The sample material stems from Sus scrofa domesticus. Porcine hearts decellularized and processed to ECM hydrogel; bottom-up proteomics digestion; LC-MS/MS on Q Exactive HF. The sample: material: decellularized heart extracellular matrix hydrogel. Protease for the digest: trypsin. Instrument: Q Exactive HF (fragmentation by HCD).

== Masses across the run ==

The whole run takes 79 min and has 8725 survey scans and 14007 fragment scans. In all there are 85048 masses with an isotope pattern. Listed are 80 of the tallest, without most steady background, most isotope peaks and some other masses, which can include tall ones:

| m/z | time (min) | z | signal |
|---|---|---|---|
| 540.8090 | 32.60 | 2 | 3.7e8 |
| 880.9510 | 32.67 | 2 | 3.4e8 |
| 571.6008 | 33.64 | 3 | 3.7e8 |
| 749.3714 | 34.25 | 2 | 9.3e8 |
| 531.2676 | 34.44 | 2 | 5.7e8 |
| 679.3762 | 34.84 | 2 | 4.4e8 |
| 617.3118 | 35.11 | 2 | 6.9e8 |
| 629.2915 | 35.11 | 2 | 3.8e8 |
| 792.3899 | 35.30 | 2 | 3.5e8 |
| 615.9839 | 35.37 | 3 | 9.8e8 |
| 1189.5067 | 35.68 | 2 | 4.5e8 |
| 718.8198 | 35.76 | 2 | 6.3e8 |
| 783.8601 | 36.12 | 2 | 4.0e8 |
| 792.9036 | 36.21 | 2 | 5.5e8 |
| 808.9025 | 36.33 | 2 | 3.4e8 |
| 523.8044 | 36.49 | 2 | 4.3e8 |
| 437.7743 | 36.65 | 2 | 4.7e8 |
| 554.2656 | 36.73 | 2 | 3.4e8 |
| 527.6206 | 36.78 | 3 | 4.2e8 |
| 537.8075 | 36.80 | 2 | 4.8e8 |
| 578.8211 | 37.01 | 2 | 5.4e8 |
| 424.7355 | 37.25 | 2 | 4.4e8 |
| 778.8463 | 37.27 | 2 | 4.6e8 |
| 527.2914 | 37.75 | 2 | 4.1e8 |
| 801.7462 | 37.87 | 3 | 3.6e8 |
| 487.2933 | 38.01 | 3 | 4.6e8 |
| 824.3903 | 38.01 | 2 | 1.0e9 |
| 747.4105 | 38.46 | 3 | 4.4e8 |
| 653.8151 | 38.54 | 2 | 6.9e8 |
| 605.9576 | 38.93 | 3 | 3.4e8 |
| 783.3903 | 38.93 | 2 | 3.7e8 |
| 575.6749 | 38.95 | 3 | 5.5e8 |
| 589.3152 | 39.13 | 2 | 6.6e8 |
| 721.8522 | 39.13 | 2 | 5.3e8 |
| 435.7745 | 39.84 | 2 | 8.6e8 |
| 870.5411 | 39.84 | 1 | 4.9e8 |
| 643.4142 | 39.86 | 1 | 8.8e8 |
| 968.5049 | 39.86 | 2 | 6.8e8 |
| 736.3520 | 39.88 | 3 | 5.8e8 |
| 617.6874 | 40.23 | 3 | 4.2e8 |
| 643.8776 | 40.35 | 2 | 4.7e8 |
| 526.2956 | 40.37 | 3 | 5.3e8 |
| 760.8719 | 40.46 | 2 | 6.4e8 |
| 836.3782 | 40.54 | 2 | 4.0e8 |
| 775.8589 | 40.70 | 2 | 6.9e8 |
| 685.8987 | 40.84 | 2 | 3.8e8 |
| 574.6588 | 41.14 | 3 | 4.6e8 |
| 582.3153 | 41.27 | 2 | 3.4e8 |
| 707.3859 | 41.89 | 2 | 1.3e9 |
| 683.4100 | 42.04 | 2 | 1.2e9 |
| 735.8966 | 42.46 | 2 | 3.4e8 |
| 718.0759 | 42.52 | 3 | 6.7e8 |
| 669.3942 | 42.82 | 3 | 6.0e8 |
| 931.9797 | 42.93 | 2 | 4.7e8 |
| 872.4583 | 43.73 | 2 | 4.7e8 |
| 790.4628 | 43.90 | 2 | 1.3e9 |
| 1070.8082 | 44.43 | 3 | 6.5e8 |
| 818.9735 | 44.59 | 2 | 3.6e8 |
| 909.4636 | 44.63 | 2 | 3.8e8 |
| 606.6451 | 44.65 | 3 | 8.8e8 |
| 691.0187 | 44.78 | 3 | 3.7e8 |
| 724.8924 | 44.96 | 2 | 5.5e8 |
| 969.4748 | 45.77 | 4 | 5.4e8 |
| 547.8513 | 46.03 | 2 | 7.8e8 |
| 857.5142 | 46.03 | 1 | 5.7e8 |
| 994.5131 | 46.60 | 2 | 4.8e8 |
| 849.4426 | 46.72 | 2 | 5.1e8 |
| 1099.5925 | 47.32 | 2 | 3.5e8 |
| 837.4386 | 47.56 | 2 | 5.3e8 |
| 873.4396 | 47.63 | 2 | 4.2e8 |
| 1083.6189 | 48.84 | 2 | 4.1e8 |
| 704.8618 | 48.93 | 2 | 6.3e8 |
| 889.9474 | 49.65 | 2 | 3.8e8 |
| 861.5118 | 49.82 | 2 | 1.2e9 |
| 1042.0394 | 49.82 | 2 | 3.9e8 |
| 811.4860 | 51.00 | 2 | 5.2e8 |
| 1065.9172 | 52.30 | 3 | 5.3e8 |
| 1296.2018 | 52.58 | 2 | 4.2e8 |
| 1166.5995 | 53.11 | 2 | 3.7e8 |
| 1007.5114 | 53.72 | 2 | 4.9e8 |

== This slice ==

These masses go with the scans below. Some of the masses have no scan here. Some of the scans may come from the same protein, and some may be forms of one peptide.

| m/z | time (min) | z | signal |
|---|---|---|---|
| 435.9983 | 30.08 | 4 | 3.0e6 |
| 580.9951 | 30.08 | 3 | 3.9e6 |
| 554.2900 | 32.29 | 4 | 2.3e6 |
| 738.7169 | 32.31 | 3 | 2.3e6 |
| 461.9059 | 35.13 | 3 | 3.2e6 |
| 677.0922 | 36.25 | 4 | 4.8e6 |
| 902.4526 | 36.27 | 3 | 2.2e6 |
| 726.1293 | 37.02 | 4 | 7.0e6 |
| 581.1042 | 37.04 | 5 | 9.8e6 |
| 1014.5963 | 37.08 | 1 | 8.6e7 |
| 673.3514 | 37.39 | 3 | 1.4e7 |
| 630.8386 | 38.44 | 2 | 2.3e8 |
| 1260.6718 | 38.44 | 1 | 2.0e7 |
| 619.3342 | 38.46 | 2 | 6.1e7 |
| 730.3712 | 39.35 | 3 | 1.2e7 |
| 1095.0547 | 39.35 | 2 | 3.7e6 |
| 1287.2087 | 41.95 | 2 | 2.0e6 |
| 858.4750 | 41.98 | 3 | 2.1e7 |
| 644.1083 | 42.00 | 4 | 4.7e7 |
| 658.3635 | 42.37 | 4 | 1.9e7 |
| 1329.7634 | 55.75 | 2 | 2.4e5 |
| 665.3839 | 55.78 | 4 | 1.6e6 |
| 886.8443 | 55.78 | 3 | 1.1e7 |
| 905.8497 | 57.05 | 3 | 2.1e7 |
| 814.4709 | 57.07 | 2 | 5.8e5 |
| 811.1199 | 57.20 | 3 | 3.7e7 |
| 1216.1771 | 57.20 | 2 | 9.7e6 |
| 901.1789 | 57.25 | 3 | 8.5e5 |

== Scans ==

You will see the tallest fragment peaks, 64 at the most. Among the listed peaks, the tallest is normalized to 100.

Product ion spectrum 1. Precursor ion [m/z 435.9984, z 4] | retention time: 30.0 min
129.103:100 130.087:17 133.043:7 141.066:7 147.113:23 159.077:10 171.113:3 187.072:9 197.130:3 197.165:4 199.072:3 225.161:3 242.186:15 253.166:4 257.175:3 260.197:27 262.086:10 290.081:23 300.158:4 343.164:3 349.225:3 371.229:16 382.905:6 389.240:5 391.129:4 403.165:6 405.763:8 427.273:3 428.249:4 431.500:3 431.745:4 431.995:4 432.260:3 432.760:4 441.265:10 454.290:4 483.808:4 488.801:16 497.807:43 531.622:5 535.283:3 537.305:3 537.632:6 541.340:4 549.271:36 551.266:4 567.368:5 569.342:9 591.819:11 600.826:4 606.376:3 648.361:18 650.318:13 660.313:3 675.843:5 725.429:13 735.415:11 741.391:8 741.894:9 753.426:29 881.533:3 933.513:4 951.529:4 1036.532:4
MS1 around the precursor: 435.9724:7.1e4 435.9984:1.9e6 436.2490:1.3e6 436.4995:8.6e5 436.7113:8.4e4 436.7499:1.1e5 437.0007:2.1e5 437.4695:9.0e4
Matched peaks:
  147.113 y1 +K
  260.197 y2 +I
  389.240 y3 +E
  549.271 y4 +C[+57.0215]
  650.318 y5 +T
  600.826 y10^2
  242.186 b2 +LK
  428.249 b4 +GE
  541.340 b5 +L
  405.763 b7^2 +LR
  454.290 b8^2 +P
  497.807 b9^2 +S
  741.391 b13^2
  129.103 y1-18
  130.087 y1-17
  371.229 y3-18
  591.819 y10-18^2
  648.361 y11-18^2
  225.161 b2-17
  488.801 b9-18^2
  431.500 precursor-18^4
  431.745 precursor-17^4
  159.077 internal-GE-28
  187.072 internal-GE
  262.086 internal-TC[+57.0215]
  290.081 internal-C[+57.0215]E
  300.158 internal-GEL
  391.129 internal-TC[+57.0215]E
  403.165 internal-C[+57.0215]EI
  133.043 imm. C(cam)
  431.995 precursor-17^4 13C
  741.894 b13^2 13C
Peptide matches:
1. LKGELLRPSPTC[+57.0215]EIK (99%)
Protein: Titin (A0A8D0P1X1)

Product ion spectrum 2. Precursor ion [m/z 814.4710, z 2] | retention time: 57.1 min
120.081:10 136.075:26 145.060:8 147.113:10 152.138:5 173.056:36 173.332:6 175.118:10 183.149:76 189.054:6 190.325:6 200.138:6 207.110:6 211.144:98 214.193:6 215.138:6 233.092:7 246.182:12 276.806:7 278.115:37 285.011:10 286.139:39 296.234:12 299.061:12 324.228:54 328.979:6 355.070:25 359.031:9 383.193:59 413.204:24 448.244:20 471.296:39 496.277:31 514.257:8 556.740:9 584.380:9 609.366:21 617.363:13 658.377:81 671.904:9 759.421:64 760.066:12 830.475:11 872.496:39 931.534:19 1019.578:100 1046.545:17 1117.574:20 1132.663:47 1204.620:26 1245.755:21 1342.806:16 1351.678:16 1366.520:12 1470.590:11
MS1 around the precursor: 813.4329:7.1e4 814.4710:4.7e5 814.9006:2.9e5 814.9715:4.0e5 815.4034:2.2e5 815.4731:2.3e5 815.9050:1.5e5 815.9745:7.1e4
Matched peaks:
  147.113 y1 +K
  246.182 y2 +V
  448.244 y4 +SD
  658.377 y6 +PL
  759.421 y7 +T
  1019.578 y9 +FI
  1132.663 y10 +I
  1245.755 y11 +L
  1342.806 y12 +P
  671.904 y12^2
  173.056 b1 +[+43.0058]-E
  286.139 b2 +L
  383.193 b3 +P
  496.277 b4 +L
  609.366 b5 +I
  145.060 a1
  183.149 internal-LP-28
  211.144 internal-LP
  215.138 internal-IT
  324.228 internal-LPL
  413.204 internal-PLSD
  471.296 internal-PLIF
  584.380 internal-PLIFI
  120.081 imm. F
Peptide matches:
1. [+43.0058]-ELPLIFITPLSDVK (90%)
Protein: Titin (A0A8D0P1X1)

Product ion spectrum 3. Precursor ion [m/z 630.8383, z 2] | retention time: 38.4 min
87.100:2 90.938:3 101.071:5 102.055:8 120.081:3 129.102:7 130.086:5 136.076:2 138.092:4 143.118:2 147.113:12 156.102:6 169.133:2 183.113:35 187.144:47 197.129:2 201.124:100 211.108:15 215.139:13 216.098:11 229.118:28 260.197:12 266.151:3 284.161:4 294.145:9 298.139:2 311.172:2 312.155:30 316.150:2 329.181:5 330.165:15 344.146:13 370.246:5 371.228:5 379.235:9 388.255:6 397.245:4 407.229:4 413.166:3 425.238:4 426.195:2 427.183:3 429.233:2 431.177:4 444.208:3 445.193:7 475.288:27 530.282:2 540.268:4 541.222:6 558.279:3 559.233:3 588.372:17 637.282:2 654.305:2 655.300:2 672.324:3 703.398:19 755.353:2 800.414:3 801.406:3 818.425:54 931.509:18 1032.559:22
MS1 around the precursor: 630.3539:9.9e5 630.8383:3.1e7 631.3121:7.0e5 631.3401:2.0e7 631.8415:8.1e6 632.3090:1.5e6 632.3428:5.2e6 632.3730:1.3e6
Matched peaks:
  147.113 y1 +K
  260.197 y2 +I
  388.255 y3 +Q
  475.288 y4 +S
  588.372 y5 +I
  703.398 y6 +D
  818.425 y7 +D
  931.509 y8 +L
  1032.559 y9 +T
  229.118 b2 +EV
  330.165 b3 +T
  558.279 b5 +LD
  129.102 y1-18
  130.086 y1-17
  370.246 y3-18
  371.228 y3-17
  800.414 y7-18
  801.406 y7-17
  211.108 b2-18
  312.155 b3-18
  425.238 b4-18
  540.268 b5-18
  102.055 a1
  201.124 a2
  530.282 a5
  187.144 internal-TL-28
  197.129 internal-TL-18
  215.139 internal-TL
  216.098 internal-SQ
  298.139 internal-DIS-18
  311.172 internal-ISQ-18
  316.150 internal-DIS
  329.181 internal-ISQ
  344.146 internal-LDD
  429.233 internal-VTLD
  431.177 internal-DDIS
  444.208 internal-DISQ
  445.193 internal-TLDD
  101.071 imm. Q
Peptide matches:
1. EVTLDDISQIK (99%)
Protein: Titin (A0A8D0P1X1)

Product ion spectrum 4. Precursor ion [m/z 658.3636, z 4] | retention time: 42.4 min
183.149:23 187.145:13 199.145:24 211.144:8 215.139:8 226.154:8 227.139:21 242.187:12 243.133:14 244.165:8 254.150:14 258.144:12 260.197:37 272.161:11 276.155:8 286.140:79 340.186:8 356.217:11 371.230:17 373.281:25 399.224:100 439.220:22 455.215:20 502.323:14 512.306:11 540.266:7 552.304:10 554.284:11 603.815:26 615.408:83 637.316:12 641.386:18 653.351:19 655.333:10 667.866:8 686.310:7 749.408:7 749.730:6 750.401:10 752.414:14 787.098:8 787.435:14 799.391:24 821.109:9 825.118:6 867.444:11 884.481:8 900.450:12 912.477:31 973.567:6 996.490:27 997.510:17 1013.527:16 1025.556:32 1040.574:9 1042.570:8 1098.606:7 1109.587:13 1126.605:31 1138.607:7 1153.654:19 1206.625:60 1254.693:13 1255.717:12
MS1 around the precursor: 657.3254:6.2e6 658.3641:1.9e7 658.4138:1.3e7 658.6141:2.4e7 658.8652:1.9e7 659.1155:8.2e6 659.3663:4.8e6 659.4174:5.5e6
Matched peaks: no assignments
Peptide matches: none found

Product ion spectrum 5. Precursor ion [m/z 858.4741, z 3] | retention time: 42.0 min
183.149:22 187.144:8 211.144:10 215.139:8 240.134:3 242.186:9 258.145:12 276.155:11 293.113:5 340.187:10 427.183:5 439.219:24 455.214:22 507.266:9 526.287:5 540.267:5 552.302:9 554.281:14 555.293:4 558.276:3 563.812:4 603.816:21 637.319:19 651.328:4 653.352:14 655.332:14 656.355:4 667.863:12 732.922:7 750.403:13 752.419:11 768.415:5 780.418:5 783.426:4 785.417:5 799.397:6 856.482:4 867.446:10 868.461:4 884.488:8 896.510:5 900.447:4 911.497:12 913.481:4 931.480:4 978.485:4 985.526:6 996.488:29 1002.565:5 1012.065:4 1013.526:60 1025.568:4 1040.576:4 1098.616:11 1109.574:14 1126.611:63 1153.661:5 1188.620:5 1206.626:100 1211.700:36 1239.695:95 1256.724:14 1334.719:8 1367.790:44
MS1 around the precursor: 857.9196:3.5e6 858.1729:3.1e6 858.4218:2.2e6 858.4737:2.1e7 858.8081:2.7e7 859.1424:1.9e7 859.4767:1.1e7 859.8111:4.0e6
Matched peaks:
  276.155 y2 +EK
  439.219 y3 +Y
  552.302 y4 +I
  653.352 y5 +T
  752.419 y6 +V
  867.446 y7 +D
  996.488 y8 +E
  1109.574 y9 +I
  555.293 y9^2
  1206.626 y10 +P
  603.816 y10^2
  1334.719 y11 +K
  667.863 y11^2
  215.139 b2 +LT
  785.417 b7
  884.488 b8 +V
  1013.526 b9 +E
  507.266 b9^2
  1126.611 b10 +L
  563.812 b10^2
  1239.695 b11 +L
  1367.790 b12 +K
  732.922 b13^2 +P
  911.497 b16^2 +IED
  258.145 y2-18
  978.485 y8-18
  1188.620 y10-18
  187.144 a2
  985.526 a9
  1098.616 a10
  1211.700 a11
  183.149 internal-PI-28
  211.144 internal-PI
  242.186 internal-LK
  293.113 internal-YE
  340.187 internal-PIE
  455.214 internal-PIED
  554.281 internal-PIEDV
  655.332 internal-PIEDVT
Peptide matches:
1. LTLGDREVELLKPIEDVTIYEK (99%)
Protein: Titin (A0A8D0P1X1)

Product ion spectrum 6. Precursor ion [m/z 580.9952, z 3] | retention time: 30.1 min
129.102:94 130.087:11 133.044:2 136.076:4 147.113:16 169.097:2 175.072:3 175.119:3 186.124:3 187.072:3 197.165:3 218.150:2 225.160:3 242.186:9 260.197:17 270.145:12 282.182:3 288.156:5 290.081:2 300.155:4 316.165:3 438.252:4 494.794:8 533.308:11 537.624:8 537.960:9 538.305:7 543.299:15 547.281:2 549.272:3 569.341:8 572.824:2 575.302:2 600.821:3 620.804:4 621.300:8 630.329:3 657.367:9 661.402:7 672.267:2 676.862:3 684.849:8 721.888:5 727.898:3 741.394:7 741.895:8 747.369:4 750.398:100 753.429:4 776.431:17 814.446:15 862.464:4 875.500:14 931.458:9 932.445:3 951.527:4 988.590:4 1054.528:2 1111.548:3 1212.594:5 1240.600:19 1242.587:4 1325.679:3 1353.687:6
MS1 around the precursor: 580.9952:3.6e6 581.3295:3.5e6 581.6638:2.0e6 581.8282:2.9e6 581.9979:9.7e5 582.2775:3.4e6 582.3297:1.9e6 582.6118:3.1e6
Same neutral mass as scan 1, in a different charge state and at about the same time. The peaks in common include scan 1's b2, b13^2, y1, y2, y4 and y10^2.
Matched peaks:
  147.113 y1 +K
  260.197 y2 +I
  549.272 y4 +C[+57.0215]E
  747.369 y6 +PT
  931.458 y8 +PS
  600.821 y10^2 +LR
  657.367 y11^2 +L
  721.888 y12^2 +E
  750.398 y13^2 +G
  814.446 y14^2 +K
  543.299 y14^3
  242.186 b2 +LK
  741.394 b13^2
  129.102 y1-18
  130.087 y1-17
  225.160 b2-17
  282.182 b3-17
  300.155 internal-GEL
  672.267 internal-PSPTC[+57.0215]E
  133.044 imm. C(cam)
  741.895 b13^2 13C
Peptide matches:
1. LKGELLRPSPTC[+57.0215]EIK (99%)
Protein: Titin (A0A8D0P1X1)

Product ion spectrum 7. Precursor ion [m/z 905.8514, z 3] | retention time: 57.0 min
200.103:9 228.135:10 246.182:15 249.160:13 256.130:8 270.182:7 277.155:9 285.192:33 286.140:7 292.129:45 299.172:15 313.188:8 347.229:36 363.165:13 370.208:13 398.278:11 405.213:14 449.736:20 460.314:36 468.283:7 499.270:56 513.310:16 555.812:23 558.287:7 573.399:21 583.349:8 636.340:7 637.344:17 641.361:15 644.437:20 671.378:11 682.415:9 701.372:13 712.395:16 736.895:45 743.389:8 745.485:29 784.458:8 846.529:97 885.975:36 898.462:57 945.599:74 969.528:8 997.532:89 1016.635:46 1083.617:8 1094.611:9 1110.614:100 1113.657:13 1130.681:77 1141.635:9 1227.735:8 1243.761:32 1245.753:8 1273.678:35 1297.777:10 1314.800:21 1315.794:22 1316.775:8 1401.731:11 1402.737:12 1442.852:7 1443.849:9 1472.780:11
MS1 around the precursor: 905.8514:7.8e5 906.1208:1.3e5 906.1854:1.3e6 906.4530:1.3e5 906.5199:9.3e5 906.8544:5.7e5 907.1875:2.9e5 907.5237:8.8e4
Matched peaks:
  246.182 y2 +VK
  347.229 y3 +T
  460.314 y4 +L
  573.399 y5 +I
  644.437 y6 +A
  745.485 y7 +T
  846.529 y8 +T
  945.599 y9 +V
  1016.635 y10 +A
  1130.681 y11 +N
  1243.761 y12 +L
  1314.800 y13 +A
  1442.852 y14 +Q
  285.192 b2 +VK[+57.0215]
  398.278 b3 +L
  513.310 b4 +D
  641.361 b5 +Q
  712.395 b6 +A
  898.462 b8 +GE
  449.736 b8^2
  997.532 b9 +V
  499.270 b9^2
  1110.614 b10 +L
  555.812 b10^2
  1273.678 b11 +Y
  637.344 b11^2
  1401.731 b12 +Q
  701.372 b12^2
  1472.780 b13 +A
  736.895 b13^2
  885.975 b16^2 +LNA
  1113.657 y11-17
  1297.777 y13-17
  200.103 internal-QA
  228.135 internal-LN
  249.160 internal-LY-28
  277.155 internal-LY
  286.140 internal-GEV
  292.129 internal-YQ
  299.172 internal-ALN
  313.188 internal-QAL
  363.165 internal-YQA
  370.208 internal-ALNA
  405.213 internal-LYQ
  1315.794 y13 13C
  1402.737 b12 13C
  1443.849 y14 13C
Peptide matches:
1. VK[+57.0215]LDQAGEVLYQALNAVTTAILTVK (30%)
2. [+57.0215]-VKLDQAGEVLYQALNAVTTAILTVK (30%)
Too few site-determining ions to place the modification firmly.
Protein: Titin (A0A8D0P1X1), if the peptide is right

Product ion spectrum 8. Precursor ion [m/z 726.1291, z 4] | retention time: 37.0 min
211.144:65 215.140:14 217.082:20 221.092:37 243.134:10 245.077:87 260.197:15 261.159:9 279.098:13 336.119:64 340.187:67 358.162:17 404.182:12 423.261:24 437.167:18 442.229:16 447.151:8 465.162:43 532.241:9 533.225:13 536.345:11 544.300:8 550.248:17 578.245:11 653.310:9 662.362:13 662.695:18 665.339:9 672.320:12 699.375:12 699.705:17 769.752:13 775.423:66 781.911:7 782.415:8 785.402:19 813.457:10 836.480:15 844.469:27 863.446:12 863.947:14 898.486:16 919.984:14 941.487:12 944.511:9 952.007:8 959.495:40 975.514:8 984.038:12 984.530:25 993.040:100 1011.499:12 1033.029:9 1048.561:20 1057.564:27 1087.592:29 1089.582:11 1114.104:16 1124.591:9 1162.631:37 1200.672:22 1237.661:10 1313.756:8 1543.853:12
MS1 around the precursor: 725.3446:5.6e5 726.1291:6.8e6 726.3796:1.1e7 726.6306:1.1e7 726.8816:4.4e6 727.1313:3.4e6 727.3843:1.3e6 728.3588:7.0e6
Matched peaks:
  260.197 y2 +LK
  423.261 y3 +Y
  536.345 y4 +L
  844.469 y7 +GNH
  959.495 y8 +D
  1087.592 y9 +K
  544.300 y9^2
  1200.672 y10 +L
  1313.756 y11 +I
  1543.853 y13 +TE
  836.480 y14^2 +K
  944.511 y16^2 +TD
  993.040 y17^2 +P
  662.362 y17^3
  1057.564 y18^2 +E
  1114.104 y19^2 +L
  1162.631 y20^2 +P
  775.423 y20^3
  221.092 b2 +GY
  336.119 b3 +D
  465.162 b4 +E
  578.245 b5 +I
  941.487 y8-18
  984.038 y17-18^2
  984.530 y17-17^2
  1048.561 y18-18^2
  447.151 b4-18
  437.167 a4
  550.248 a5
  211.144 internal-IP
  215.140 internal-EI-28
  217.082 internal-TD
  243.134 internal-EI
  245.077 internal-DE
  279.098 internal-YD
  340.187 internal-EIP
  358.162 internal-DEI
  442.229 internal-PTDK
  672.320 internal-PTDKTE
  662.695 y17^3 13C
Peptide matches:
1. GYDEIPLEPTDKTEILKDGNHLYLK (99%)
Protein: Titin (A0A8D0P1X1)

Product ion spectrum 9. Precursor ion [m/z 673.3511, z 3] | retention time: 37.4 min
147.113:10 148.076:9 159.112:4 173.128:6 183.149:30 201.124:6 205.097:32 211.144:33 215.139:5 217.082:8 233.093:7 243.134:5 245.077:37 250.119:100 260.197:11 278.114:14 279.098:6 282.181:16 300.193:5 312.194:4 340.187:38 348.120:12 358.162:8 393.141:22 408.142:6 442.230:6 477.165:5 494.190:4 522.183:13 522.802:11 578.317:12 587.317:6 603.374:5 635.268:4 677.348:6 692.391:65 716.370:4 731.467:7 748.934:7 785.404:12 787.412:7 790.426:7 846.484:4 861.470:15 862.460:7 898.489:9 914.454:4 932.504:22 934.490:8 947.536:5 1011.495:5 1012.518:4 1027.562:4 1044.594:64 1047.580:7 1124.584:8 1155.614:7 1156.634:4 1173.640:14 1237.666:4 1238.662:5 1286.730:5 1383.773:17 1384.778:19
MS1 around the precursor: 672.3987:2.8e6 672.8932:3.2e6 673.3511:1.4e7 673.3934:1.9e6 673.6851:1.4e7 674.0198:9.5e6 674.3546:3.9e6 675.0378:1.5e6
Matched peaks:
  147.113 y1 +K
  260.197 y2 +L
  603.374 y5 +TEI
  731.467 y6 +K
  846.484 y7 +D
  947.536 y8 +T
  1044.594 y9 +P
  522.802 y9^2
  1173.640 y10 +E
  587.317 y10^2
  1286.730 y11 +L
  1383.773 y12 +P
  692.391 y12^2
  748.934 y13^2 +I
  278.114 b2 +[+57.0215]-GY
  393.141 b3 +D
  522.183 b4 +E
  635.268 b5 +I
  1027.562 y9-17
  1155.614 y10-18
  578.317 y10-18^2
  862.460 y15-17^2
  250.119 a2
  494.190 a4
  183.149 internal-IP-28
  211.144 internal-IP
  215.139 internal-EI-28
  217.082 internal-TD
  243.134 internal-EI
  245.077 internal-DE
  279.098 internal-YD
  340.187 internal-EIP
  358.162 internal-DEI
  408.142 internal-YDE
  442.230 internal-PTDK
  1384.778 y12 13C
Peptide matches:
1. [+57.0215]-GYDEIPLEPTDKTEILK (70%)
Protein: Titin (A0A8D0P1X1), if the peptide is right

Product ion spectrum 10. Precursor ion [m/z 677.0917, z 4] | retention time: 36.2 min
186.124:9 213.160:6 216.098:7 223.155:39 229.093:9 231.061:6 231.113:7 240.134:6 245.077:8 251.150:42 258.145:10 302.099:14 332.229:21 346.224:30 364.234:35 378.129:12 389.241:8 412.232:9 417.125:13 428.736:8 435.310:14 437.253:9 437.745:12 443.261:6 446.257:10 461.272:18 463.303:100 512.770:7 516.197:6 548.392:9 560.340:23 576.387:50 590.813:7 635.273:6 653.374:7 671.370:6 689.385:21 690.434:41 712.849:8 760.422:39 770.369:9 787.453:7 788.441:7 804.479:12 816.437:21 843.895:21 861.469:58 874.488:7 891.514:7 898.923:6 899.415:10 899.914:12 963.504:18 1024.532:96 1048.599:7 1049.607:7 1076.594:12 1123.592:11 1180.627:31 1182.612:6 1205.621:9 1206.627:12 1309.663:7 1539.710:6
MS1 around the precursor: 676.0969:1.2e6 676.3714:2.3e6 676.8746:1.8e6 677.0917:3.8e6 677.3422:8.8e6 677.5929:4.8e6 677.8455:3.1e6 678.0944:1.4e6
Matched peaks:
  332.229 y3 +GKK
  461.272 y4 +E
  560.340 y5 +V
  689.385 y6 +E
  760.422 y7 +A
  861.469 y8 +T
  1024.532 y9 +Y
  512.770 y9^2
  1123.592 y10 +V
  1180.627 y11 +G
  590.813 y11^2
  1309.663 y12 +E
  712.849 y13^2 +D
  1539.710 y14 +D
  770.369 y14^2
  843.895 y15^2 +F
  251.150 b2 +HI
  364.234 b3 +L
  463.303 b4 +V
  576.387 b5 +I
  690.434 b6 +N
  804.479 b7 +N
  891.514 b8 +S
  446.257 b8^2
  443.261 y4-18
  671.370 y6-18
  898.923 y16-18^2
  899.415 y16-17^2
  346.224 b3-18
  787.453 b7-17
  437.253 b8-18^2
  437.745 b8-17^2
  223.155 a2
  435.310 a4
  548.392 a5
  186.124 internal-GK
  213.160 internal-LV
  216.098 internal-SQ
  229.093 internal-NN
  231.061 internal-DD
  245.077 internal-DE
  302.099 internal-DEG
  378.129 internal-FDD
  417.125 internal-DDEG
  899.914 y16-17^2 13C
Peptide matches:
1. HILVINNSQFDDEGVYTAEVEGKK (99%)
Protein: Titin (A0A8D0P1X1)

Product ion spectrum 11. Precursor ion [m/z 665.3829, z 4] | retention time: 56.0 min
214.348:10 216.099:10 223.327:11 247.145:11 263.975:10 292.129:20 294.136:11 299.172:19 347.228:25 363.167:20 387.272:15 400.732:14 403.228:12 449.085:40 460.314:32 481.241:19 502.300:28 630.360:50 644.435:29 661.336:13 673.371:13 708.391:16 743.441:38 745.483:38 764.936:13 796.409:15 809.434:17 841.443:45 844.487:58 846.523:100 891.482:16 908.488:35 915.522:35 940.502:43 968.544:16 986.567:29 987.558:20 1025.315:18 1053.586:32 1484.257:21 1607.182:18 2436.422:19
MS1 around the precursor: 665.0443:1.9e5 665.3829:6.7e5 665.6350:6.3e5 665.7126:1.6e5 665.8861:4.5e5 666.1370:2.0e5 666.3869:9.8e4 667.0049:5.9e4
Matched peaks:
  347.228 y3 +TVK
  460.314 y4 +L
  644.435 y6 +AI
  745.483 y7 +T
  846.523 y8 +T
  841.443 b8
  940.502 b9 +V
  1053.586 b10 +L
  708.391 b13^2 +YQA
  764.936 b14^2 +L
  299.172 internal-ALN
  363.167 internal-YQA
Peptide matches:
1. VKLDQAGEVLYQALNAVTTAILTVK (90%)
Protein: Titin (A0A8D0P1X1)

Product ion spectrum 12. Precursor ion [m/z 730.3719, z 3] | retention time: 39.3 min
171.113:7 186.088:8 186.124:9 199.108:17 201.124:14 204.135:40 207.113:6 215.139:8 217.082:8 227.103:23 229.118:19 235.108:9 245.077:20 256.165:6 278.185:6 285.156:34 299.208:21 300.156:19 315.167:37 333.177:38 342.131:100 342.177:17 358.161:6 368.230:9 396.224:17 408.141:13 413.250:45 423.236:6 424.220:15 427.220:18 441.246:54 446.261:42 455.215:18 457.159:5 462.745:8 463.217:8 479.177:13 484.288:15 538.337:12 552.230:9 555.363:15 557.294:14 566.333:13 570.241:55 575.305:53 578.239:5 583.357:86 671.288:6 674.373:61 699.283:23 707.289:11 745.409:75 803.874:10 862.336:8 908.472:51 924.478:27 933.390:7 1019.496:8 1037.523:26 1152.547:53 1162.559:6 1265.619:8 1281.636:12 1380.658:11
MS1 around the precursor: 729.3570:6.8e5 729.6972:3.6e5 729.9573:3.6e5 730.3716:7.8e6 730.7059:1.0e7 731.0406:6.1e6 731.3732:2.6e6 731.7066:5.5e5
Matched peaks:
  204.135 y2 +GK
  333.177 y3 +E
  446.261 y4 +I
  575.305 y5 +E
  674.373 y6 +V
  745.409 y7 +A
  908.472 y8 +Y
  1037.523 y9 +E
  1152.547 y10 +D
  1265.619 y11 +I
  1380.658 y12 +D
  803.874 y14^2 +PE
  171.113 b1 +[+57.0215]-I
  299.208 b2 +K
  413.250 b3 +N
  484.288 b4 +A
  583.357 b5 +V
  924.478 b8 +PED
  462.745 b8^2
  1281.636 b11 +IDE
  186.124 y2-18
  315.167 y3-18
  557.294 y5-18
  1019.496 y9-18
  396.224 b3-17
  566.333 b5-17
  555.363 a5
  186.088 internal-NA
  199.108 internal-PE-28
  201.124 internal-DI-28
  207.113 internal-YA-28
  217.082 internal-ED-28
  227.103 internal-PE
  229.118 internal-DI
  235.108 internal-YA
  245.077 internal-ED
  285.156 internal-NAV
  300.156 internal-AVE
  342.131 internal-PED
  358.161 internal-EDI
  408.141 internal-DEY
  455.215 internal-PEDI
  463.217 internal-EYAV
  479.177 internal-DEYA
  570.241 internal-PEDID
  699.283 internal-PEDIDE
Peptide matches:
1. [+57.0215]-IKNAVPEDIDEYAVEIEGK (85%)
Protein: Titin (A0A8D0P1X1)

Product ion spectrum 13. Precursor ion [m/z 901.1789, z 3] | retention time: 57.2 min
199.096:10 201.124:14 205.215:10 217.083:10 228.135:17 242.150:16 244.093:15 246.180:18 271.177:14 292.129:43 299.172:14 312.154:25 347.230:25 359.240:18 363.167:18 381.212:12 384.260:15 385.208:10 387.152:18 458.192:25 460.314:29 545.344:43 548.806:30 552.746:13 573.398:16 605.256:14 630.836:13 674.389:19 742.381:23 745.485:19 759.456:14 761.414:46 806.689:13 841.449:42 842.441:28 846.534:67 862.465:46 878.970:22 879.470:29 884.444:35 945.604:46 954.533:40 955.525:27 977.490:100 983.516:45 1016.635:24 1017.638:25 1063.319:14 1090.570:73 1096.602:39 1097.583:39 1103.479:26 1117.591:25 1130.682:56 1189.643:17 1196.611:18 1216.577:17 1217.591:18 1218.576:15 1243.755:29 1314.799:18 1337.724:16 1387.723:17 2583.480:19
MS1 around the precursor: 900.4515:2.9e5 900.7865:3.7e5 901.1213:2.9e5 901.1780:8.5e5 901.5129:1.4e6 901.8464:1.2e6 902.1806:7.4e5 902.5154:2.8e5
Relative to scan 11, this peptide measures about 43.01 Da heavier. Recurring here: that scan's y3, y4, y7 and y8. Moved by the same mass: that scan's b8 to 884.444, b9 to 983.516, b10 to 1096.602.
Matched peaks:
  246.180 y2 +VK
  347.230 y3 +T
  460.314 y4 +L
  573.398 y5 +I
  745.485 y7 +TA
  846.534 y8 +T
  945.604 y9 +V
  1016.635 y10 +A
  1130.682 y11 +N
  1243.755 y12 +L
  1314.799 y13 +A
  271.177 b2 +[+43.0058]-VK
  384.260 b3 +L
  884.444 b8
  983.516 b9 +V
  1096.602 b10 +L
  548.806 b10^2
  1387.723 b12 +YQ
  878.970 b16^2
  955.525 a9
  299.172 internal-ALN
  363.167 internal-YQA
  879.470 b16^2 13C
  1017.638 y10 13C
Peptide matches:
1. [+43.0058]-VKLDQAGEVLYQALNAVTTAILTVK (75%)
Protein: Titin (A0A8D0P1X1), if the peptide is right

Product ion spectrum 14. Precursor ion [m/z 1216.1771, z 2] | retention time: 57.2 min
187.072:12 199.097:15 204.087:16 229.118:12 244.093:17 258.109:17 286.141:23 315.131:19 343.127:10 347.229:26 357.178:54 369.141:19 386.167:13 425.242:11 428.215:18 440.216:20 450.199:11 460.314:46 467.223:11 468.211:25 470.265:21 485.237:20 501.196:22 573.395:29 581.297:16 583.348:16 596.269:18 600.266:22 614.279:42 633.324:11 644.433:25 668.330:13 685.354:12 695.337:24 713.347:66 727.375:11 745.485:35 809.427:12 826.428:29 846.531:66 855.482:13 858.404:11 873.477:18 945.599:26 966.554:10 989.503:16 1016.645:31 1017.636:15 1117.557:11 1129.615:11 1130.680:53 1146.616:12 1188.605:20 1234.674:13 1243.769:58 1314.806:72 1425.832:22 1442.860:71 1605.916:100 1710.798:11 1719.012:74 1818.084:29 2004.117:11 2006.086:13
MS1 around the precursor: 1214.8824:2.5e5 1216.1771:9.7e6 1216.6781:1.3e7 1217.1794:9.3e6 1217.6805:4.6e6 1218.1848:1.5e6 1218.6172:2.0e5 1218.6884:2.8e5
Against scan 11, this peptide measures about 227.16 Da lighter. The peaks in common include scan 11's y3, y4, y6, y7 and y8. Moved by the same mass: scan 11's b8 to 614.279 (b6 here), b9 to 713.347 (b7 here), b10 to 826.428 (b8 here).
Matched peaks:
  347.229 y3 +TVK
  460.314 y4 +L
  573.395 y5 +I
  644.433 y6 +A
  745.485 y7 +T
  846.531 y8 +T
  945.599 y9 +V
  1016.645 y10 +A
  1130.680 y11 +N
  1243.769 y12 +L
  1314.806 y13 +A
  1442.860 y14 +Q
  1605.916 y15 +Y
  1719.012 y16 +L
  1818.084 y17 +V
  2004.117 y19 +GE
  229.118 b2 +LD
  357.178 b3 +Q
  428.215 b4 +A
  485.237 b5 +G
  614.279 b6 +E
  713.347 b7 +V
  826.428 b8 +L
  989.503 b9 +Y
  1117.557 b10 +Q
  1188.605 b11 +A
  1425.832 y14-17
  467.223 b5-18
  468.211 b5-17
  596.269 b6-18
  695.337 b7-18
  685.354 a7
  187.072 internal-GE
  244.093 internal-DQ
  258.109 internal-AGE
  286.141 internal-GEV
  315.131 internal-DQA
  386.167 internal-QAGE
Peptide matches:
1. LDQAGEVLYQALNAVTTAILTVK (99%)
Protein: Titin (A0A8D0P1X1)

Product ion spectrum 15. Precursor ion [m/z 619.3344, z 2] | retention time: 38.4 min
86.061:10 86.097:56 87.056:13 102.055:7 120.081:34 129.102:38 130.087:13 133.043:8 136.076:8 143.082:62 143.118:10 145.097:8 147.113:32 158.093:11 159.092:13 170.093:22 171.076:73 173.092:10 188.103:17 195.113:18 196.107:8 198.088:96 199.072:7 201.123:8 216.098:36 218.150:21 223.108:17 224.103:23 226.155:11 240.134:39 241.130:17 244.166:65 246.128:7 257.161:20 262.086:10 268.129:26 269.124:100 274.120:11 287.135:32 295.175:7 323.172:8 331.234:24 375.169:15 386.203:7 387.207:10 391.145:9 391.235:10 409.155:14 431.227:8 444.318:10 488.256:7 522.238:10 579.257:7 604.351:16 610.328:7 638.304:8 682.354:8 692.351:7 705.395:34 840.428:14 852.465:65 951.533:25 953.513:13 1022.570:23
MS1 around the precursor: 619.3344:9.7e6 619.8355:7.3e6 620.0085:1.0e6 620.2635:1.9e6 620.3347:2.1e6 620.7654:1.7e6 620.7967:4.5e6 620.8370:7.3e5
Matched peaks:
  147.113 y1 +K
  218.150 y2 +A
  331.234 y3 +L
  444.318 y4 +I
  604.351 y5 +C[+57.0215]
  705.395 y6 +T
  852.465 y7 +F
  951.533 y8 +V
  1022.570 y9 +A
  216.098 b2 +[+57.0215]-GT
  287.135 b3 +A
  386.203 b4 +V
  129.102 y1-18
  130.087 y1-17
  201.123 y2-17
  198.088 b2-18
  269.124 b3-18
  87.056 a1
  188.103 a2
  610.328 precursor-18^2
  145.097 internal-TA-28
  173.092 internal-TA
  246.128 internal-C[+57.0215]I-28
  262.086 internal-TC[+57.0215]
  274.120 internal-C[+57.0215]I
  375.169 internal-TC[+57.0215]I
  387.207 internal-C[+57.0215]IL
  391.145 internal-FTC[+57.0215]-18
  409.155 internal-FTC[+57.0215]
  488.256 internal-TC[+57.0215]IL
  522.238 internal-FTC[+57.0215]I
  86.097 imm. L/I
  120.081 imm. F
  133.043 imm. C(cam)
Peptide matches:
1. [+57.0215]-GTAVFTC[+57.0215]ILAK (70%)
Protein: Titin (A0A8D0P1X1), if the peptide is right

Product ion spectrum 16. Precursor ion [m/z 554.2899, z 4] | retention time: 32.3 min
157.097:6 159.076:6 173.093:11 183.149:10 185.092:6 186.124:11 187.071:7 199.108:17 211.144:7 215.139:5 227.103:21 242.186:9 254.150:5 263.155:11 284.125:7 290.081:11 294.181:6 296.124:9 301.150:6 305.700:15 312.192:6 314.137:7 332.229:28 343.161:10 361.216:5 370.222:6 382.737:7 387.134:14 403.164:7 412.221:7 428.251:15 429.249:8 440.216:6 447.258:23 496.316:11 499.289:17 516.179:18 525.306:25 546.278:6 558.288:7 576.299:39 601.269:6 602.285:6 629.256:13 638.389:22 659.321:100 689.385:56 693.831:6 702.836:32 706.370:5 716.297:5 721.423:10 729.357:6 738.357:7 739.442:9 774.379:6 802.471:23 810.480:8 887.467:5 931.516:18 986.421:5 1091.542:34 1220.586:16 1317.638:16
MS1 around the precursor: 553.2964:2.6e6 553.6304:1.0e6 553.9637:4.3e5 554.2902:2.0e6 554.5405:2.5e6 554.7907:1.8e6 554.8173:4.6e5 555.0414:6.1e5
Matched peaks:
  332.229 y3 +GKK
  447.258 y4 +D
  576.299 y5 +E
  689.385 y6 +I
  802.471 y7 +I
  931.516 y8 +E
  1091.542 y9 +C[+57.0215]
  546.278 y9^2
  1220.586 y10 +E
  1317.638 y11 +P
  659.321 y11^2
  702.836 y12^2 +S
  738.357 y13^2 +A
  242.186 b2 +LK
  428.251 b4 +GE
  525.306 b5 +P
  263.155 b5^2
  638.389 b6 +L
  739.442 b7 +T
  370.222 b7^2
  810.480 b8 +A
  429.249 y4-18
  558.288 y5-18
  602.285 y10-17^2
  693.831 y12-18^2
  729.357 y13-18^2
  254.150 b5-18^2
  721.423 b7-18
  361.216 b7-18^2
  157.097 internal-SP-28
  159.076 internal-AS
  173.093 internal-TA
  183.149 internal-PL-28
  185.092 internal-SP
  186.124 internal-KG
  187.071 internal-GE
  199.108 internal-EP-28
  211.144 internal-PL
  215.139 internal-LT
  227.103 internal-EP
  284.125 internal-GEP
  290.081 internal-EC[+57.0215]
  294.181 internal-PLT-18
  296.124 internal-SPE-18
  301.150 internal-DGK
  312.192 internal-PLT
  314.137 internal-SPE
  387.134 internal-PEC[+57.0215]
  403.164 internal-C[+57.0215]EI
  412.221 internal-KGEP
  516.179 internal-PEC[+57.0215]E
Peptide matches:
1. LKGEPLTASPEC[+57.0215]EIIEDGKK (99%)
Protein: Titin (A0A8D0P1X1)

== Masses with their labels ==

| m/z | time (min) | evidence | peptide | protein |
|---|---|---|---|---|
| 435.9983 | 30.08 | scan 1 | LKGELLRPSPTC[+57.0215]EIK | Titin (A0A8D0P1X1) |
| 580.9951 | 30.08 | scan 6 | LKGELLRPSPTC[+57.0215]EIK | Titin (A0A8D0P1X1) |
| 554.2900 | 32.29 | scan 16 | LKGEPLTASPEC[+57.0215]EIIEDGKK | Titin (A0A8D0P1X1) |
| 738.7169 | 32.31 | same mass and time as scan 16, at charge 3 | LKGEPLTASPEC[+57.0215]EIIEDGKK | Titin (A0A8D0P1X1) |
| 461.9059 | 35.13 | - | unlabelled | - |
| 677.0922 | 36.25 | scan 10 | HILVINNSQFDDEGVYTAEVEGKK | Titin (A0A8D0P1X1) |
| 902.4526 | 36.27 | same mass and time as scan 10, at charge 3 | HILVINNSQFDDEGVYTAEVEGKK | Titin (A0A8D0P1X1) |
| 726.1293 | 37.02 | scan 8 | GYDEIPLEPTDKTEILKDGNHLYLK | Titin (A0A8D0P1X1) |
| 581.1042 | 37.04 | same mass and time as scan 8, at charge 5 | GYDEIPLEPTDKTEILKDGNHLYLK | Titin (A0A8D0P1X1) |
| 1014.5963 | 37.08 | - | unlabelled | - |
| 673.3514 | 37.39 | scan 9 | [+57.0215]-GYDEIPLEPTDKTEILK (uncertain) | Titin (A0A8D0P1X1), if the peptide is right |
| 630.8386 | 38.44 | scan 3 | EVTLDDISQIK | Titin (A0A8D0P1X1) |
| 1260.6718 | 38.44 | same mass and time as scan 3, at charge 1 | EVTLDDISQIK | Titin (A0A8D0P1X1) |
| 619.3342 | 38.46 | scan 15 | [+57.0215]-GTAVFTC[+57.0215]ILAK (uncertain) | Titin (A0A8D0P1X1), if the peptide is right |
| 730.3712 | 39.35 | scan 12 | [+57.0215]-IKNAVPEDIDEYAVEIEGK | Titin (A0A8D0P1X1) |
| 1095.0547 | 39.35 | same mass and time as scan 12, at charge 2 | [+57.0215]-IKNAVPEDIDEYAVEIEGK | Titin (A0A8D0P1X1) |
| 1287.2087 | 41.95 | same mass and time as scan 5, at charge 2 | LTLGDREVELLKPIEDVTIYEK | Titin (A0A8D0P1X1) |
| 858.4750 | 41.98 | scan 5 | LTLGDREVELLKPIEDVTIYEK | Titin (A0A8D0P1X1) |
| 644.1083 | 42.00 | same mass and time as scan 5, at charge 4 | LTLGDREVELLKPIEDVTIYEK | Titin (A0A8D0P1X1) |
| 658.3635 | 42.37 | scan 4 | unlabelled | - |
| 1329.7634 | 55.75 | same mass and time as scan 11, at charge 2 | VKLDQAGEVLYQALNAVTTAILTVK | Titin (A0A8D0P1X1) |
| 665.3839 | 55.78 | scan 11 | VKLDQAGEVLYQALNAVTTAILTVK | Titin (A0A8D0P1X1) |
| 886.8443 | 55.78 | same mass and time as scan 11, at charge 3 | VKLDQAGEVLYQALNAVTTAILTVK | Titin (A0A8D0P1X1) |
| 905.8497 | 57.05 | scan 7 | VK[+57.0215]LDQAGEVLYQALNAVTTAILTVK (only a guess) | Titin (A0A8D0P1X1), if the peptide is right |
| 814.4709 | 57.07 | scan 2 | [+43.0058]-ELPLIFITPLSDVK | Titin (A0A8D0P1X1) |
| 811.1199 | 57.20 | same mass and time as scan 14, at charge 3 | LDQAGEVLYQALNAVTTAILTVK | Titin (A0A8D0P1X1) |
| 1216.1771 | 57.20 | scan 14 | LDQAGEVLYQALNAVTTAILTVK | Titin (A0A8D0P1X1) |
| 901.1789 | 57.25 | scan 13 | [+43.0058]-VKLDQAGEVLYQALNAVTTAILTVK (uncertain) | Titin (A0A8D0P1X1), if the peptide is right |

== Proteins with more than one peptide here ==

- Scans 1, 2, 3, 5, 6, 8, 10, 11, 12, 14 and 16: 10 peptides of Titin (A0A8D0P1X1). These scans cover residues 4949-4992, 4998-5019, 5039-5053, 5066-5090, 5147-5170, 5242-5252, 5393-5412 and 5445-5458 of its 27034 residues. Scans 7, 9, 13 and 15 may belong here too.